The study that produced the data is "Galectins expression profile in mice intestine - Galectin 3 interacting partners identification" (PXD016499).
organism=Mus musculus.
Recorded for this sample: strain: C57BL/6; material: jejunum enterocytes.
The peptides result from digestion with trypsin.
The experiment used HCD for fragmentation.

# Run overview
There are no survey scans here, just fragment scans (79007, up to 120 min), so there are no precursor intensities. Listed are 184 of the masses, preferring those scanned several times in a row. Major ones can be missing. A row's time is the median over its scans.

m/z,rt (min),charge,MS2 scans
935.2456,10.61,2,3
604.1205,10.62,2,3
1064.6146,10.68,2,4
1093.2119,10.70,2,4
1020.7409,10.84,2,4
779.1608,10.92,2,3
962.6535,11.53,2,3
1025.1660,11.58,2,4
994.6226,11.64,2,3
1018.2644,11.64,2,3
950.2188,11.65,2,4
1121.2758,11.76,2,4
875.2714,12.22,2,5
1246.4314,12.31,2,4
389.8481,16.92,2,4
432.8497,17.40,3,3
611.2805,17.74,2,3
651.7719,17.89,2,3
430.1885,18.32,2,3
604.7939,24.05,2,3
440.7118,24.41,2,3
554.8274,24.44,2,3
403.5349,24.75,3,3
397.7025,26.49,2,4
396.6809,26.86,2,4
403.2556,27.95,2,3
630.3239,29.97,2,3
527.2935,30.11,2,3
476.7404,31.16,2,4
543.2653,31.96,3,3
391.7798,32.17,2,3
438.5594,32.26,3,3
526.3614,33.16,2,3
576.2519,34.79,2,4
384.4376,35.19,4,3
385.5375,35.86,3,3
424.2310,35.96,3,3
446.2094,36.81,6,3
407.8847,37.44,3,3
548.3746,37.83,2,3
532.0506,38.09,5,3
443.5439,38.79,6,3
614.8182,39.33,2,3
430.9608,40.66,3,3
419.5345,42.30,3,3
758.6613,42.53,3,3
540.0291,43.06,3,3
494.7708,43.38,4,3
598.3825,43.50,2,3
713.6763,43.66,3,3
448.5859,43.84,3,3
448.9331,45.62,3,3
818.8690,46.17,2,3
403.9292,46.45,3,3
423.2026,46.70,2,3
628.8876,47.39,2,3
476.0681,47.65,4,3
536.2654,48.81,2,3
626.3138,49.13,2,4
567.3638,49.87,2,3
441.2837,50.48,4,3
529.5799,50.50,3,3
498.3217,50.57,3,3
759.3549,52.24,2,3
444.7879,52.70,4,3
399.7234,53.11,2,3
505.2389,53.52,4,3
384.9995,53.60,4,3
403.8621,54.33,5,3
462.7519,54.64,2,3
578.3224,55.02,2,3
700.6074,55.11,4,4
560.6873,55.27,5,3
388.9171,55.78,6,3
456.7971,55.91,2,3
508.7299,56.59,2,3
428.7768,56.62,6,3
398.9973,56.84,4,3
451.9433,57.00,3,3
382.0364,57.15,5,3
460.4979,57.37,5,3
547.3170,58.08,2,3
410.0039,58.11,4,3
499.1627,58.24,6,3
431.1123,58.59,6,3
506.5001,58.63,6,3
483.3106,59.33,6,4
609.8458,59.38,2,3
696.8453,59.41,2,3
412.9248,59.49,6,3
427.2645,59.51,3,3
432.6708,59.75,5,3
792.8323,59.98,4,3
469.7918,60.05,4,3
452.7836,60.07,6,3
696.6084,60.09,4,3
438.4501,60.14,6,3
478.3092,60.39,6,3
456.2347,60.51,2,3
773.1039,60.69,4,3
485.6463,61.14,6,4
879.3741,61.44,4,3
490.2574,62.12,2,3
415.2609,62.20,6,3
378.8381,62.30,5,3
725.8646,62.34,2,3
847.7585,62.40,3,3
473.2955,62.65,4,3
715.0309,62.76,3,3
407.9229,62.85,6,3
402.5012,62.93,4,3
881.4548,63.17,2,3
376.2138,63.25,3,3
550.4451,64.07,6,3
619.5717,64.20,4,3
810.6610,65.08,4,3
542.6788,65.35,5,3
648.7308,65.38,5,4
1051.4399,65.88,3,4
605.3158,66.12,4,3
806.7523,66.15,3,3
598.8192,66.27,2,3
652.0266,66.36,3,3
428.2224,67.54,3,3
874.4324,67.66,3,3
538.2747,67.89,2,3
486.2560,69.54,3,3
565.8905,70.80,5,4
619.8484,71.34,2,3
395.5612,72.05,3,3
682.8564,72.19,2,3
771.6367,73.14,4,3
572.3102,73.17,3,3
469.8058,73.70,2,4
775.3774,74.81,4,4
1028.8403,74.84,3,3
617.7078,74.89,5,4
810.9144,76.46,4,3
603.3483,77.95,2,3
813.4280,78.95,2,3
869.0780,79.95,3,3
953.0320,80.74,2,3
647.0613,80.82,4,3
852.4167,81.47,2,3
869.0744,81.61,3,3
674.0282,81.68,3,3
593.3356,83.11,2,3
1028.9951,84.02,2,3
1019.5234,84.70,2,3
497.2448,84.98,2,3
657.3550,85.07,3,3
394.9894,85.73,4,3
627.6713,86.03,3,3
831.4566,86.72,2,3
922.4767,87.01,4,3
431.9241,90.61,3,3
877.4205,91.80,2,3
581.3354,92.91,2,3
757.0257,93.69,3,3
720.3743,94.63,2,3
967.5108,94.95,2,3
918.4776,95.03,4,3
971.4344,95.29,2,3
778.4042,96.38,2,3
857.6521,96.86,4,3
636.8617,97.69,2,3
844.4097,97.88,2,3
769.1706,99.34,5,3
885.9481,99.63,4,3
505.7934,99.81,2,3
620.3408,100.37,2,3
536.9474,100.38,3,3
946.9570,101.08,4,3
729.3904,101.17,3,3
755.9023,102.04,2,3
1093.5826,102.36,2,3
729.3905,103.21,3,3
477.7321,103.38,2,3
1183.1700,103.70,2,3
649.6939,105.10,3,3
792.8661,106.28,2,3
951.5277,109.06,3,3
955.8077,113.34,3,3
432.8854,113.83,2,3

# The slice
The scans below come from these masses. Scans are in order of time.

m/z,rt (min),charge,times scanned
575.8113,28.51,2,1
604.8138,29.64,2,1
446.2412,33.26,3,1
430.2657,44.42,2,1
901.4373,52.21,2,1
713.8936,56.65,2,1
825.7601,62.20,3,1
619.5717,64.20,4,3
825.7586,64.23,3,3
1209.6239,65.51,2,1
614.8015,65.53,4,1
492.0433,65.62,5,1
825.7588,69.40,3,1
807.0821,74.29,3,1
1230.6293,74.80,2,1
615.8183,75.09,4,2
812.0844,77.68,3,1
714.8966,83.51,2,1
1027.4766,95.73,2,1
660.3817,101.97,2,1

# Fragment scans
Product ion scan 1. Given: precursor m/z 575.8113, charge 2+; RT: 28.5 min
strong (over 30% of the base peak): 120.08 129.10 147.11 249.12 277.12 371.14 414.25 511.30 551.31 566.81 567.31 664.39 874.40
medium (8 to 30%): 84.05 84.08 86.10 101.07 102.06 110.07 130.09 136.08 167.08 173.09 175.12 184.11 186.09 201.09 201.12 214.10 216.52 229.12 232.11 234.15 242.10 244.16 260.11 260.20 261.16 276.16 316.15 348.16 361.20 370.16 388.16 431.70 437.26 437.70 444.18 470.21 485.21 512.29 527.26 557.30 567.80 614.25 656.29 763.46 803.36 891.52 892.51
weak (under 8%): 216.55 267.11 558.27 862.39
Peak identities: 84.05: Q-NH3 immonium, 86.10: L/I immonium, 101.07: a1, 110.07: H immonium, 175.12: y1, 232.11: a2, 242.10: b2-H2O, 260.11: b2, 276.16: y5 2+, 370.16: b3-H2O, 371.14: b3-NH3, 388.16: b3, 414.25: y4, 470.21: b4-NH3, 551.31: y5, 566.81: prec-H2O 2+, 567.31: prec-H2O 2+ 13C, 664.39: y6, 763.46: y7, 891.52: y8
Rank 1: QMQVLHPAAR - 99%

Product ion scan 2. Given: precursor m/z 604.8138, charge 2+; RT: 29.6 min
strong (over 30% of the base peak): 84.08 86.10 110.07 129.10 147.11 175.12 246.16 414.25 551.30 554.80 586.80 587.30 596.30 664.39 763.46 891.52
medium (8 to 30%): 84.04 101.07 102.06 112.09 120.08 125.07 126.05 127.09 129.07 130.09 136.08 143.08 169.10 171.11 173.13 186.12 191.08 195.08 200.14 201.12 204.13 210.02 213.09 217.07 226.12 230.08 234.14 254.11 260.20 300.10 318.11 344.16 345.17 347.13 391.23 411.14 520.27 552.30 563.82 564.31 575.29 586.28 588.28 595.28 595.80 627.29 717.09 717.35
Against scan 1, the neutral mass is about 58.01 Da heavier. Recurring here: that scan's y1, y4, y5, y6, y7 and y8. Moved by the same mass: that scan's b2 to 318.11.
Peak identities: 84.04: Q-NH3 immonium, 86.10: L/I immonium, 101.07: Q immonium, 110.07: H immonium, 112.09: R-NH3 immonium, 143.08: a1, 175.12: y1, 246.16: y2, 254.11: b2-CH4SO, 300.10: b2-H2O, 318.11: b2, 414.25: y4, 551.30: y5, 596.30: prec-NH3 2+, 664.39: y6, 763.46: y7, 891.52: y8
Rank 1: [Acetyl]-QM[Oxidation]QVLHPAAR - 85%

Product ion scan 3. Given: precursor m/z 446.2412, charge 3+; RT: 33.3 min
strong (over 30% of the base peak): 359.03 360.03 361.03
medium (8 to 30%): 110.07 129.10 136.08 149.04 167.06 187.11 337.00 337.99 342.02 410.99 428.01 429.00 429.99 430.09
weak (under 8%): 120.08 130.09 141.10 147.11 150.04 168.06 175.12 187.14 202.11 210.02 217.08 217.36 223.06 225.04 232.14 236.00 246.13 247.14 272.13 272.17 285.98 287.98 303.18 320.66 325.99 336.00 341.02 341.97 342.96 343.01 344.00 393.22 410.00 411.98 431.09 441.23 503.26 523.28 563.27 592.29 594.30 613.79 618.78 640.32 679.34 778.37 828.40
Peak identities: 110.07: H immonium, 129.10: y1-H2O, 130.09: y1-NH3, 136.08: Y immonium, 147.11: y1, 393.22: y6 2+, 523.28: y8 2+
Rank 1: KYPYHLM[Oxidation]LQK - 90%

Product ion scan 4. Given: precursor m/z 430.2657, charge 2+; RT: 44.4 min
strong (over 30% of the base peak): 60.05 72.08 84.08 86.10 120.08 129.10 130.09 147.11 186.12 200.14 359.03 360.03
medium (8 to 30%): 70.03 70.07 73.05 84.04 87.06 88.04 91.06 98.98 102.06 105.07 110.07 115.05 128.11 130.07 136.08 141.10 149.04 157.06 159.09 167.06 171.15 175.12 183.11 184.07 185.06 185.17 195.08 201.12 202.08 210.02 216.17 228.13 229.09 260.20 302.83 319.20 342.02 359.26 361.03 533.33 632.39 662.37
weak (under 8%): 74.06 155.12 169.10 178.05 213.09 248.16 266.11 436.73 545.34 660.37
Peak identities: 72.08: V immonium, 74.06: T immonium, 84.08: K-NH3 immonium, 86.10: L/I immonium, 87.06: a1, 129.10: y1-H2O, 130.09: y1-NH3, 147.11: y1, 200.14: a2, 228.13: b2, 248.16: y2, 319.20: y3, 533.33: y5, 632.39: y6
Rank 1: NLVTIATK - 98%

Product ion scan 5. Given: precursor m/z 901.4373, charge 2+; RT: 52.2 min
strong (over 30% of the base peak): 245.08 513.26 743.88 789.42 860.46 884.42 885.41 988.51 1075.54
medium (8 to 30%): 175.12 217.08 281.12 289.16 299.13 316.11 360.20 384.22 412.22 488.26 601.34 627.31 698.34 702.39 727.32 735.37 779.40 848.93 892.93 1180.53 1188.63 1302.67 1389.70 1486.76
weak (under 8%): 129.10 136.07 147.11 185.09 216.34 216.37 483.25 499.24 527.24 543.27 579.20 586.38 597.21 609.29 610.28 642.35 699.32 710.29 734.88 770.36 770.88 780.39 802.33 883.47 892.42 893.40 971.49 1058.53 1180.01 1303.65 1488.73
Peak identities: 175.12: y1, 185.09: int. PS, 217.08: a2, 245.08: b2, 281.12: int. PSN-H2O, 289.16: y2, 299.13: int. PSN, 316.11: b3, 360.20: y3, 412.22: int. PSNL, 488.26: y4, 597.21: b6-NH3, 601.34: y5, 627.31: int. PSNLSQ, 702.39: y6, 710.29: b7-NH3, 727.32: b7, 734.88: y14-H2O 2+, 735.37: y14-NH3 2+, 743.88: y14 2+, 779.40: y15 2+, 789.42: y7, 860.46: y8, 892.93: prec-NH3 2+, 971.49: y9-NH3, 988.51: y9, 1058.53: y10-NH3, 1075.54: y10, 1188.63: y11, 1302.67: y12, 1389.70: y13, 1486.76: y14
Rank 1: DEAPSNLSQASTLQANR - 99%

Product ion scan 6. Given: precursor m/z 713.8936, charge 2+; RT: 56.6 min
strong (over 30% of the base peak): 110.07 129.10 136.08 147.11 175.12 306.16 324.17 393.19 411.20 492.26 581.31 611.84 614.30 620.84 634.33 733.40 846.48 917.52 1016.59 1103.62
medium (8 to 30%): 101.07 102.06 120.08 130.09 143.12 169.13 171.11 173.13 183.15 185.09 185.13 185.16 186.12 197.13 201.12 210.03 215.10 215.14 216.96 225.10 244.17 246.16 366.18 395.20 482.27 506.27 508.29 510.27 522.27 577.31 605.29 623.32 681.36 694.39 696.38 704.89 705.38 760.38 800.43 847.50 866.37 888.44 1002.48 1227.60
Peak identities: 110.07: H immonium, 120.08: F immonium, 143.12: int. VA-CO, 171.11: int. VA, 175.12: y1, 185.13: int. AI, 225.10: int. HS, 306.16: b3-H2O, 324.17: b3, 393.19: b4-H2O, 395.20: int. HSVA, 411.20: b4, 482.27: a5, 492.26: b5-H2O, 506.27: y4, 510.27: b5, 577.31: y5, 581.31: b6, 611.84: y12-H2O 2+, 620.84: y12 2+, 634.33: y6, 694.39: b7, 704.89: prec-H2O 2+, 705.38: prec-NH3 2+, 733.40: y7, 846.48: y8, 917.52: y9, 1016.59: y10, 1103.62: y11
Rank 1: SVHSVAIVGAPFSR - 99%

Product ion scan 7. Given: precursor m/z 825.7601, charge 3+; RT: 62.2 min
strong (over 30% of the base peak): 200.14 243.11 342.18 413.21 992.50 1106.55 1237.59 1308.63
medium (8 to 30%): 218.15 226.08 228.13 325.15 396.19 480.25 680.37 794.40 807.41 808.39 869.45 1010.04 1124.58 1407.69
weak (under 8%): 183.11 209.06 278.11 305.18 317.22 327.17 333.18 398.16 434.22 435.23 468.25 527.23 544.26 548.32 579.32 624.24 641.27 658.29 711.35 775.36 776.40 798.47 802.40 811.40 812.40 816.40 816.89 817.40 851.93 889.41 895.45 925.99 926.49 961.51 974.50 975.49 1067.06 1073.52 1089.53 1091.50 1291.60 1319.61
Peak identities: 200.14: a2, 218.15: y2, 228.13: b2, 317.22: y3, 325.15: b3-H2O, 775.36: b14-H2O 2+, 869.45: y15 2+, 925.99: y16 2+, 926.49: y16 2+ 13C, 961.51: y17 2+, 1010.04: y18 2+, 1067.06: y19 2+, 1124.58: y20 2+
Rank 1: NIDNPAIADIYTEHAH[Carbamidomethyl]QVVVAK - 15%; or NIDNPAIADIYTEH[Carbamidomethyl]AHQVVVAK - 10%; or NIDNPAIADIYTE[Carbamidomethyl]HAHQVVVAK - 5%; or NIDNPAIAD[Carbamidomethyl]IYTEHAHQVVVAK - 5%

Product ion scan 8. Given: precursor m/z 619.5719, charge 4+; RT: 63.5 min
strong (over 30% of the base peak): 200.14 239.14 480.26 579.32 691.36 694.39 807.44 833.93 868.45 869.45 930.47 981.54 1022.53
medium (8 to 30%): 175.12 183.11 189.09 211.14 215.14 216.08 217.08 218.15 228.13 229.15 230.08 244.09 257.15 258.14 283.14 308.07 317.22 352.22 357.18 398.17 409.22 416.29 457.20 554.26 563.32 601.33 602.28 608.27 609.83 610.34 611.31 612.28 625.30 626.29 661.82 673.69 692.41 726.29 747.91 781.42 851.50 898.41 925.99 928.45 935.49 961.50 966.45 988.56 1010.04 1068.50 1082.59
Peak identities: 200.14: a2, 218.15: y2, 228.13: b2, 317.22: y3, 357.18: int. IAD[Carbamidomethyl], 398.17: int. DNPA, 416.29: y4, 457.20: b4, 554.26: b5, 608.27: b6-NH3, 609.83: y11 2+, 625.30: b6, 673.69: y18 3+, 691.36: y12 2+, 747.91: y13 2+, 833.93: y14 2+, 851.50: y8, 869.45: y15 2+, 925.99: y16 2+, 961.50: y17 2+, 988.56: y9, 1010.04: y18 2+
Rank 1: NIDNPAIAD[Carbamidomethyl]IYTEHAHQVVVAK - 90%

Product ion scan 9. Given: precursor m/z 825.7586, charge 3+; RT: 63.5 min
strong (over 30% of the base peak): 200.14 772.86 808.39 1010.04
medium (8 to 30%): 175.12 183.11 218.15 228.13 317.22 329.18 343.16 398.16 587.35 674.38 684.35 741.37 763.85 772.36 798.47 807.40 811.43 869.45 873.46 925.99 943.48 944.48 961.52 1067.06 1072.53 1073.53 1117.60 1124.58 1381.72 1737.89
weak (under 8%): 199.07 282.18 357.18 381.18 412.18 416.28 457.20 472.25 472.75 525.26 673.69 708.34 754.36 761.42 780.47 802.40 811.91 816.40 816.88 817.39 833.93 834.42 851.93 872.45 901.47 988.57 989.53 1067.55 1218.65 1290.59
The same neutral mass as scan 8, at another charge and at about the same time. Recurring here: scan 8's y3, y4, y9, y14 2+, y15 2+, y16 2+, y17 2+ and y18 2+.
Peak identities: 200.14: a2, 218.15: y2, 228.13: b2, 282.18: int. PAI, 317.22: y3, 343.16: b3, 357.18: int. IAD[Carbamidomethyl], 398.16: int. DNPA, 416.28: y4, 457.20: b4, 525.26: int. PAIAD[Carbamidomethyl], 780.47: y7, 833.93: y14 2+, 869.45: y15 2+, 925.99: y16 2+, 961.52: y17 2+, 988.57: y9, 1010.04: y18 2+, 1067.06: y19 2+, 1117.60: y10, 1124.58: y20 2+, 1218.65: y11, 1381.72: y12, 1737.89: y15
Rank 1: NIDNPAIAD[Carbamidomethyl]IYTEHAHQVVVAK - 75%

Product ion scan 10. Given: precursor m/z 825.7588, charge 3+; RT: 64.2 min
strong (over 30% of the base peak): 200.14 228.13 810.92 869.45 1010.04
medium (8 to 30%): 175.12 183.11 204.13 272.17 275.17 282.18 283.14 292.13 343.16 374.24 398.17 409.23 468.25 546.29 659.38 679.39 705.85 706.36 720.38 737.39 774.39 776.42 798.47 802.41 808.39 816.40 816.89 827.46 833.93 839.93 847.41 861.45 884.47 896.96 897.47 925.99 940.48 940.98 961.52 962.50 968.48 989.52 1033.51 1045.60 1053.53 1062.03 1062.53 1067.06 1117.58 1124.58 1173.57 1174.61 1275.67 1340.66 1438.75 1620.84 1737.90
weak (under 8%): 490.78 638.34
Peak identities: none made
Rank 1: not identified

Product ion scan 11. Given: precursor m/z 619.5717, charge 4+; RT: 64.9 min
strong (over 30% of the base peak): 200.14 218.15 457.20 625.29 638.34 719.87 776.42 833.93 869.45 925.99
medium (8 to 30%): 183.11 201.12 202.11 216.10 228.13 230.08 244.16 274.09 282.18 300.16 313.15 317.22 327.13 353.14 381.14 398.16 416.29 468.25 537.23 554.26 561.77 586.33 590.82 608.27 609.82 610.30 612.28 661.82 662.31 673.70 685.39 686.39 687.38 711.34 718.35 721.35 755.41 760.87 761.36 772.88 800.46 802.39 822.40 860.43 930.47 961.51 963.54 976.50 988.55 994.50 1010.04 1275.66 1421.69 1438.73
Peak identities: 200.14: a2, 201.12: y2-NH3, 218.15: y2, 228.13: b2, 230.08: int. DN, 282.18: int. PAI, 300.16: int. IAD, 317.22: y3, 327.13: int. DNP, 398.16: int. DNPA, 416.29: y4, 457.20: b4, 468.25: int. PAIAD, 537.23: b5-NH3, 608.27: b6-NH3, 625.29: b6, 638.34: y11 2+, 673.70: y18 3+, 719.87: y12 2+, 721.35: b7-NH3, 776.42: y13 2+, 833.93: y14 2+, 869.45: y15 2+, 925.99: y16 2+, 961.51: y17 2+, 1010.04: y18 2+, 1438.73: y12
Rank 1: NIDNPAIADIYTE[Carbamidomethyl]HAHQVVVAK - 30%; or NIDNPAIADIYTEHAH[Carbamidomethyl]QVVVAK - 20%; or NIDNPAIADIYTEH[Carbamidomethyl]AHQVVVAK - 20%

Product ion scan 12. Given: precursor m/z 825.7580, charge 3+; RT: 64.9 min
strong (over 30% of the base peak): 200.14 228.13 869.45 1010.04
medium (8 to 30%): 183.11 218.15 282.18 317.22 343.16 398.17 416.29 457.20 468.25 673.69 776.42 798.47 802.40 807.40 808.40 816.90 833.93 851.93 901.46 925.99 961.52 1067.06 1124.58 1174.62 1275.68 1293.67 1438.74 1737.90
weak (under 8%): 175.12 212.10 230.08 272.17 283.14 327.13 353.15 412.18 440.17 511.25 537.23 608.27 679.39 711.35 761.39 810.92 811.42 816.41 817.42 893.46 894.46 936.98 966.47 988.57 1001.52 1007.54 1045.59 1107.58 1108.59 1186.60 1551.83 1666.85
Peak identities: 200.14: a2, 212.10: int. NP, 218.15: y2, 228.13: b2, 230.08: int. DN, 282.18: int. PAI, 283.14: int. NPA, 317.22: y3, 327.13: int. DNP, 343.16: b3, 398.17: int. DNPA, 416.29: y4, 440.17: b4-NH3, 457.20: b4, 468.25: int. PAIAD, 537.23: b5-NH3, 608.27: b6-NH3, 776.42: y13 2+, 833.93: y14 2+, 869.45: y15 2+, 925.99: y16 2+, 961.52: y17 2+, 1001.52: y18-NH3 2+, 1010.04: y18 2+, 1045.59: y9, 1067.06: y19 2+, 1124.58: y20 2+, 1275.68: y11, 1438.74: y12, 1551.83: y13, 1666.85: y14, 1737.90: y15
Rank 1: NIDNPAIADIYTEHAH[Carbamidomethyl]QVVVAK - 30%; or NIDNPAIADIYTEH[Carbamidomethyl]AHQVVVAK - 30%; or NIDNPAIADIYTE[Carbamidomethyl]HAHQVVVAK - 15%

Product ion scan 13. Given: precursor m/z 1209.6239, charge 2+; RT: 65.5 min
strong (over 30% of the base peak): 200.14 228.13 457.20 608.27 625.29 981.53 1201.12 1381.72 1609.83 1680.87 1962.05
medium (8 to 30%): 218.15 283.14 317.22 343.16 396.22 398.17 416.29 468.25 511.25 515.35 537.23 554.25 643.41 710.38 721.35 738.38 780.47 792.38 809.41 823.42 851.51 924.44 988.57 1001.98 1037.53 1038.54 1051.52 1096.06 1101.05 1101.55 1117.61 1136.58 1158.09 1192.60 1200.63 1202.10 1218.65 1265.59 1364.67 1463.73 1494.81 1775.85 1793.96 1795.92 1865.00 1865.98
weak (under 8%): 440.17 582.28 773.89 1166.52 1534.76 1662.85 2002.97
Against scan 8, the neutral mass is about 57.03 Da lighter. Recurring here: scan 8's b4, b5, b6, y2, y3, y4, y8 and y9. Shifted by that mass, divided by the ion's charge: that scan's y18 2+ to 981.53.
Peak identities: 200.14: a2, 218.15: y2, 228.13: b2, 283.14: int. NPA, 317.22: y3, 343.16: b3, 396.22: int. NPAI, 398.17: int. DNPA, 416.29: y4, 440.17: b4-NH3, 457.20: b4, 468.25: int. PAIAD, 515.35: y5, 537.23: b5-NH3, 554.25: b5, 608.27: b6-NH3, 625.29: b6, 643.41: y6, 710.38: a7, 721.35: b7-NH3, 738.38: b7, 780.47: y7, 792.38: b8-NH3, 809.41: b8, 851.51: y8, 924.44: b9, 981.53: y18 2+, 988.57: y9, 1001.98: b18 2+, 1037.53: b10, 1038.54: y19 2+, 1051.52: b19 2+, 1096.06: y20 2+, 1101.05: b20 2+, 1101.55: b20 2+ 13C, 1117.61: y10, 1136.58: b21 2+, 1200.63: prec-H2O 2+, 1201.12: prec-NH3 2+, 1218.65: y11, 1381.72: y12, 1494.81: y13, 1609.83: y14, 1662.85: y15-H2O, 1680.87: y15, 1793.96: y16, 1865.00: y17, 1962.05: y18, 2002.97: b18
Rank 1: NIDNPAIADIYTEHAHQVVVAK - 99%

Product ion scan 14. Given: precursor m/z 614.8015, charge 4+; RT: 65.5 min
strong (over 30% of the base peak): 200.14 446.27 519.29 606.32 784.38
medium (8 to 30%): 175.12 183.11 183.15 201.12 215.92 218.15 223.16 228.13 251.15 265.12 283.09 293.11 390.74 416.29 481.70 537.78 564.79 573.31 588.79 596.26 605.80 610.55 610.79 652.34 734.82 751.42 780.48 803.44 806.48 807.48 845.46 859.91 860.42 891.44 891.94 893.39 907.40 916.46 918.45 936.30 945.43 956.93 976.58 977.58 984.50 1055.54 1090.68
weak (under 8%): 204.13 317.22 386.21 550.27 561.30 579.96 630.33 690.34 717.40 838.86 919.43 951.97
Peak identities: 200.14: a2, 201.12: y2-NH3, 218.15: y2, 228.13: b2, 317.22: y3, 390.74: y7 2+, 416.29: y4, 610.55: prec-NH3 4+, 780.48: y7, 838.86: b15 2+, 859.91: y15 2+, 907.40: b16 2+, 916.46: y16 2+, 951.97: y17 2+
Rank 1: NIDNPAIADIYTEHAHQVVVAK + a calcium ion in place of two protons (+37.947 Da) (site open) - 40%

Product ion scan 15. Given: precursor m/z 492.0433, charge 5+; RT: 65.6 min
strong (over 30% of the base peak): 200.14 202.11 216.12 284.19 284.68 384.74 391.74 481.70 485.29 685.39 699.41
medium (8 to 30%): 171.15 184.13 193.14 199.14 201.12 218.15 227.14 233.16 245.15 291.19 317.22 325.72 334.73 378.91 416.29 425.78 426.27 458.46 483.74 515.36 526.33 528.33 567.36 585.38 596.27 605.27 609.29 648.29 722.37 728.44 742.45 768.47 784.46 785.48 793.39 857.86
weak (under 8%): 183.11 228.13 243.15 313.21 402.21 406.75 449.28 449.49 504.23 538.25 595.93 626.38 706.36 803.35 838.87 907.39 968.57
Peak identities: 200.14: a2, 201.12: y2-NH3, 218.15: y2, 228.13: b2, 317.22: y3, 416.29: y4, 515.36: y5, 605.27: b16 3+, 626.38: y6-NH3, 803.35: b14 2+, 838.87: b15 2+, 907.39: b16 2+
Rank 1: NIDNPAIADIYTEHAHQVVVAK with a calcium ion in place of two protons (+37.947 Da) (unlocalised) - 40%

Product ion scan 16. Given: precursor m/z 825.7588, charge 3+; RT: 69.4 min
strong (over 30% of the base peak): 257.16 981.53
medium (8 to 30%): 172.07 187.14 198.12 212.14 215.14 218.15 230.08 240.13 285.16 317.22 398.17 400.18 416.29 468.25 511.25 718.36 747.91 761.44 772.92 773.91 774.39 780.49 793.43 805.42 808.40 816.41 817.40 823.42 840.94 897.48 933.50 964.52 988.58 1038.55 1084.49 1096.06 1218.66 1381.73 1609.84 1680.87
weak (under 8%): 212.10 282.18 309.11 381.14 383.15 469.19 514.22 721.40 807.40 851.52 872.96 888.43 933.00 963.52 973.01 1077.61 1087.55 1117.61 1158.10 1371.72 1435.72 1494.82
The same neutral mass as scan 8, in a different charge state, but 6 min later. A modification may sit on another residue here, which would move the fragments between the two sites. Recurring here: scan 8's y2, y3, y4, y8, y9 and y13 2+.
Peak identities: 172.07: b1, 212.10: int. NP, 218.15: y2, 230.08: int. DN, 257.16: a2, 282.18: int. PAI, 285.16: b2, 317.22: y3, 383.15: b3-NH3, 398.17: int. DNPA, 400.18: b3, 416.29: y4, 468.25: int. PAIAD, 514.22: b4, 747.91: y13 2+, 805.42: y14 2+, 840.94: y15 2+, 851.52: y8, 897.48: y16 2+, 933.00: y17 2+, 933.50: y17 2+ 13C, 973.01: y18-NH3 2+, 981.53: y18 2+, 988.58: y9, 1038.55: y19 2+, 1087.55: y20-NH3 2+, 1096.06: y20 2+, 1117.61: y10, 1218.66: y11, 1381.73: y12, 1494.82: y13, 1609.84: y14, 1680.87: y15
Rank 1: [Carbamidomethyl]-NIDNPAIADIYTEHAHQVVVAK - 90%

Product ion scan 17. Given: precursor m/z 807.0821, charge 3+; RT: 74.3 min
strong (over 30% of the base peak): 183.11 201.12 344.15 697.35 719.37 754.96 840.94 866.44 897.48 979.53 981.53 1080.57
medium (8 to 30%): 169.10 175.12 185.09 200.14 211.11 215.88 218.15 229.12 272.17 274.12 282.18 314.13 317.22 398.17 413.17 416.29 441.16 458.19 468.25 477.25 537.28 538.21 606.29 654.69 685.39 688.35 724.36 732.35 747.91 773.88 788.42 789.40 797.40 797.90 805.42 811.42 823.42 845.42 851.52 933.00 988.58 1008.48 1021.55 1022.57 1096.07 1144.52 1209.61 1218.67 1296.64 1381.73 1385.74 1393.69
Compared with scan 13, the neutral mass is about 0.99 Da heavier. The peaks in common include scan 13's y3, y4, y8, y9, y11, y12, y18 2+ and y20 2+. Shifted by that mass: that scan's b2 to 229.12, b3 to 344.15, b4 to 458.19.
Peak identities: 200.14: y2-H2O, 201.12: a2, 211.11: b2-H2O, 218.15: y2, 229.12: b2, 282.18: int. PAI, 317.22: y3, 344.15: b3, 398.17: int. DNPA, 416.29: y4, 441.16: b4-NH3, 458.19: b4, 468.25: int. PAIAD, 538.21: b5-NH3, 747.91: y13 2+, 805.42: y14 2+, 840.94: y15 2+, 851.52: y8, 897.48: y16 2+, 933.00: y17 2+, 981.53: y18 2+, 988.58: y9, 1096.07: y20 2+, 1218.67: y11, 1381.73: y12
Rank 1: N[Deamidated]IDNPAIADIYTEHAHQVVVAK - 95%

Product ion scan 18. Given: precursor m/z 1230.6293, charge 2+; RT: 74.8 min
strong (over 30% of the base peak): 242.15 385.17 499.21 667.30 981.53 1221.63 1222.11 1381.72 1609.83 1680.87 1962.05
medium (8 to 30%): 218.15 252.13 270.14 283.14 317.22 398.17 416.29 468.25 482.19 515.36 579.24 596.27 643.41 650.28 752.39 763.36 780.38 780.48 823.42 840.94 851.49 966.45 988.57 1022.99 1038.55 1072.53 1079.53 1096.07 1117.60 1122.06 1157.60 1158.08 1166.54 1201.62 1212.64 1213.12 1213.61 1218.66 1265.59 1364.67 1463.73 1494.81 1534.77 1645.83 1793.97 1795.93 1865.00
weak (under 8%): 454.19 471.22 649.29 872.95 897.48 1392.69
Against scan 16, this peptide measures about 15.01 Da lighter. Recurring here: that scan's y13, y14, y15, y15 2+, y16 2+, y18 2+, y19 2+ and y20 2+. Moved by the same mass: scan 16's b2 to 270.14, b3 to 385.17, b4 to 499.21.
Peak identities: 218.15: y2, 242.15: a2, 252.13: b2-H2O, 270.14: b2, 283.14: int. NPA, 317.22: y3, 385.17: b3, 398.17: int. DNPA, 416.29: y4, 468.25: int. PAIAD, 471.22: a4, 482.19: b4-NH3, 499.21: b4, 515.36: y5, 579.24: b5-NH3, 596.27: b5, 643.41: y6, 649.29: b6-H2O, 650.28: b6-NH3, 667.30: b6, 752.39: a7, 763.36: b7-NH3, 780.38: b7, 780.48: y7, 840.94: y15 2+, 897.48: y16 2+, 966.45: b9, 981.53: y18 2+, 988.57: y9, 1022.99: b18 2+, 1038.55: y19 2+, 1072.53: b19 2+, 1079.53: b10, 1096.07: y20 2+, 1117.60: y10, 1122.06: b20 2+, 1218.66: y11, 1221.63: prec-H2O 2+, 1222.11: prec-NH3 2+, 1381.72: y12, 1494.81: y13, 1609.83: y14, 1680.87: y15, 1793.97: y16, 1865.00: y17, 1962.05: y18
Rank 1: [Acetyl]-NIDNPAIADIYTEHAHQVVVAK - 65%

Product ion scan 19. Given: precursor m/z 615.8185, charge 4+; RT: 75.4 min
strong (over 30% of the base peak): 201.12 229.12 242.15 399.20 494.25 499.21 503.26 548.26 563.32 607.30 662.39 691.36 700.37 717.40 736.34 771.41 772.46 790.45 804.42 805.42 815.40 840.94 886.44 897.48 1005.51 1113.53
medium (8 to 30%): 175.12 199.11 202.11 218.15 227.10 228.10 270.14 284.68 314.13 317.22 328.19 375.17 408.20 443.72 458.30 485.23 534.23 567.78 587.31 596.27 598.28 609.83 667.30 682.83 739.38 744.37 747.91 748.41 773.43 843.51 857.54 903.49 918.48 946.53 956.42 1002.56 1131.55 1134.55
Compared with scan 16, this peptide measures about 15.01 Da lighter. Shared peaks include scan 16's y2, y3, y13 2+, y14 2+, y15 2+ and y16 2+. Shifted by that mass: scan 16's b2 to 270.14, b4 to 499.21.
Peak identities: 201.12: y2-NH3, 218.15: y2, 242.15: a2, 270.14: b2, 317.22: y3, 499.21: b4, 596.27: b5, 609.83: y11 2+, 667.30: b6, 691.36: y12 2+, 747.91: y13 2+, 748.41: y13 2+ 13C, 805.42: y14 2+, 840.94: y15 2+, 897.48: y16 2+
Rank 1: [Acetyl]-NIDNPAIADIYTEHAHQVVVAK - 70%

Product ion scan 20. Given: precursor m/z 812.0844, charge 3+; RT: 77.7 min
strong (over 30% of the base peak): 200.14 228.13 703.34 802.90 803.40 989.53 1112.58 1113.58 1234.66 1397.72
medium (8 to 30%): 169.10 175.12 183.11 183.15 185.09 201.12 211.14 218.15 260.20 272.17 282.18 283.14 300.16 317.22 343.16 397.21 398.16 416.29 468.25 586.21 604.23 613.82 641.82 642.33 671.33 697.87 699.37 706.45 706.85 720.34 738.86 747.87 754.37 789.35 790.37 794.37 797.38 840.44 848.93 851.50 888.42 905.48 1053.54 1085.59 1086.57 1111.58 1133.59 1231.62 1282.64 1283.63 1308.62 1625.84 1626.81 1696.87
Against scan 13, this peptide measures about 16.00 Da heavier. The peaks in common include scan 13's b2, b3, y2, y3 and y4. Shifted by that mass, divided by the ion's charge: scan 13's y11 to 1234.66, y12 to 1397.72, y14 to 1625.84, y15 to 1696.87, y18 2+ to 989.53.
Peak identities: 200.14: a2, 201.12: y2-NH3, 218.15: y2, 228.13: b2, 282.18: int. PAI, 283.14: int. NPA, 300.16: int. IAD, 317.22: y3, 343.16: b3, 416.29: y4, 468.25: int. PAIAD, 699.37: y12 2+, 848.93: y15 2+, 905.48: y16 2+, 989.53: y18 2+, 1234.66: y11, 1283.63: b12-H2O, 1397.72: y12, 1625.84: y14, 1696.87: y15
Rank 1: NIDNPAIADIYTEH[Oxidation]AHQVVVAK - 65%; or NIDNPAIADIYTEHAH[Oxidation]QVVVAK - 5%

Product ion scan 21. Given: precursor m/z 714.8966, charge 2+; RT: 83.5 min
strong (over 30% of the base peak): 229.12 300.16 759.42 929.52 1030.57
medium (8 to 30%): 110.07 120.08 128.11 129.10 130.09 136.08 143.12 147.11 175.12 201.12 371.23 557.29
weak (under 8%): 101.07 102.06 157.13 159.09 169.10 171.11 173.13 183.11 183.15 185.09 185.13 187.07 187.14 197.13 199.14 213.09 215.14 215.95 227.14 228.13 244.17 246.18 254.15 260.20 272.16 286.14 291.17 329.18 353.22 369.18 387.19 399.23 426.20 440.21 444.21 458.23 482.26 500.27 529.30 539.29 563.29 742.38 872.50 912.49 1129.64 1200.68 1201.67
Peak identities: 143.12: int. AV-CO, 159.09: W immonium, 171.11: int. AV, 175.12: y1, 187.07: int. DA, 197.13: int. PV, 201.12: a2, 229.12: b2, 272.16: a3, 286.14: int. DAV, 300.16: b3, 329.18: int. AVTG, 371.23: a4, 387.19: int. DAVT, 399.23: b4, 482.26: b5-H2O, 500.27: b5, 529.30: a6, 539.29: b6-H2O, 557.29: b6, 563.29: y4, 742.38: y6-NH3, 759.42: y6, 872.50: y7, 912.49: y8-NH3, 929.52: y8, 1030.57: y9, 1129.64: y10, 1200.68: y11
Rank 1: IDAVTGIPVTTWR - 99%

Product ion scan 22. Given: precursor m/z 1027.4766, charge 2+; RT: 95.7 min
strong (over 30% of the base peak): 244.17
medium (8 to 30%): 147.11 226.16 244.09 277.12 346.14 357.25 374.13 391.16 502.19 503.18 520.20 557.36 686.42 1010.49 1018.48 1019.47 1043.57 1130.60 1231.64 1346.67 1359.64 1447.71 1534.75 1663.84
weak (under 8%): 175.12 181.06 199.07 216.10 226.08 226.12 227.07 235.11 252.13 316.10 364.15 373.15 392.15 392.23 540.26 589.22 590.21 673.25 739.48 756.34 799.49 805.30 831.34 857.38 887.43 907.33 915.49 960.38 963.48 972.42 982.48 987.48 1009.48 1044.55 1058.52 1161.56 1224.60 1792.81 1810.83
Peak identities: 147.11: y1, 216.10: a2, 226.08: b2-H2O, 226.16: y2-H2O, 227.07: b2-NH3, 244.09: b2, 244.17: y2, 277.12: int. FE, 346.14: int. FES-H2O, 357.25: y3, 364.15: int. FES, 373.15: b3-H2O, 374.13: b3-NH3, 391.16: b3, 502.19: b4-H2O, 503.18: b4-NH3, 520.20: b4, 557.36: y5, 589.22: b5-H2O, 590.21: b5-NH3, 686.42: y6, 799.49: y7, 805.30: b7-H2O, 907.33: b8-NH3, 1018.48: prec-H2O 2+, 1043.57: y9, 1130.60: y10, 1231.64: y11, 1346.67: y12, 1447.71: y13, 1534.75: y14
Rank 1: QDFESTDTSEDIESLIPK - 99%

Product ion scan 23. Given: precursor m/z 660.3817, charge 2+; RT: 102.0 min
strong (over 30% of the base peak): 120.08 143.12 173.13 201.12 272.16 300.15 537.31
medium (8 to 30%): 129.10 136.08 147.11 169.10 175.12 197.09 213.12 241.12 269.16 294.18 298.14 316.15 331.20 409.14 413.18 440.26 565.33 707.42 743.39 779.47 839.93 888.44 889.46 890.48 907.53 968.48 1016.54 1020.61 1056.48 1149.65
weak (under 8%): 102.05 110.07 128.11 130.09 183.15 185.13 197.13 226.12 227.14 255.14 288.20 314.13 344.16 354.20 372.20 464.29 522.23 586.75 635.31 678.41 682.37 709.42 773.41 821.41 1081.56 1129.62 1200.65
Peak identities: 102.05: E immonium, 120.08: F immonium, 129.10: y1-H2O, 130.09: y1-NH3, 143.12: a1, 147.11: y1, 272.16: a2, 294.18: y2, 300.15: b2, 331.20: y6-NH3 2+, 464.29: y4, 565.33: y5, 678.41: y6, 779.47: y7, 907.53: y8, 1020.61: y9, 1149.65: y10
Rank 1: [Carbamidomethyl]-IEIQTLTGLFK - 70%; or IE[Carbamidomethyl]IQTLTGLFK - 10%

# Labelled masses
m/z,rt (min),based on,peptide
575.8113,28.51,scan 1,QMQVLHPAAR
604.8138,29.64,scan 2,[Acetyl]-QM[Oxidation]QVLHPAAR
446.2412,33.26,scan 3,KYPYHLM[Oxidation]LQK
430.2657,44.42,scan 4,NLVTIATK
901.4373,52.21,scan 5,DEAPSNLSQASTLQANR
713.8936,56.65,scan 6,SVHSVAIVGAPFSR
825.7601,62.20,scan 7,NIDNPAIADIYTEHAH[Carbamidomethyl]QVVVAK (only a guess)
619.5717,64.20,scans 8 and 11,NIDNPAIAD[Carbamidomethyl]IYTEHAHQVVVAK
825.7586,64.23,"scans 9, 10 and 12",NIDNPAIAD[Carbamidomethyl]IYTEHAHQVVVAK (uncertain)
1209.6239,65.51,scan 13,NIDNPAIADIYTEHAHQVVVAK
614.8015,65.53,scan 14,"NIDNPAIADIYTEHAHQVVVAK, carrying a calcium ion in place of two protons (+37.947 Da) at an undetermined site (only a guess)"
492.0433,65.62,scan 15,NIDNPAIADIYTEHAHQVVVAK with a calcium ion in place of two protons (+37.947 Da); the site is not settled (only a guess)
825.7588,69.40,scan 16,[Carbamidomethyl]-NIDNPAIADIYTEHAHQVVVAK
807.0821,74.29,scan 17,N[Deamidated]IDNPAIADIYTEHAHQVVVAK
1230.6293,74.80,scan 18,[Acetyl]-NIDNPAIADIYTEHAHQVVVAK (uncertain)
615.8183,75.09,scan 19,[Acetyl]-NIDNPAIADIYTEHAHQVVVAK (uncertain)
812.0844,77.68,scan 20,NIDNPAIADIYTEH[Oxidation]AHQVVVAK (uncertain)
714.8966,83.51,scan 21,IDAVTGIPVTTWR
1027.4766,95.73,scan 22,QDFESTDTSEDIESLIPK
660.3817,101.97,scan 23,[Carbamidomethyl]-IEIQTLTGLFK (uncertain)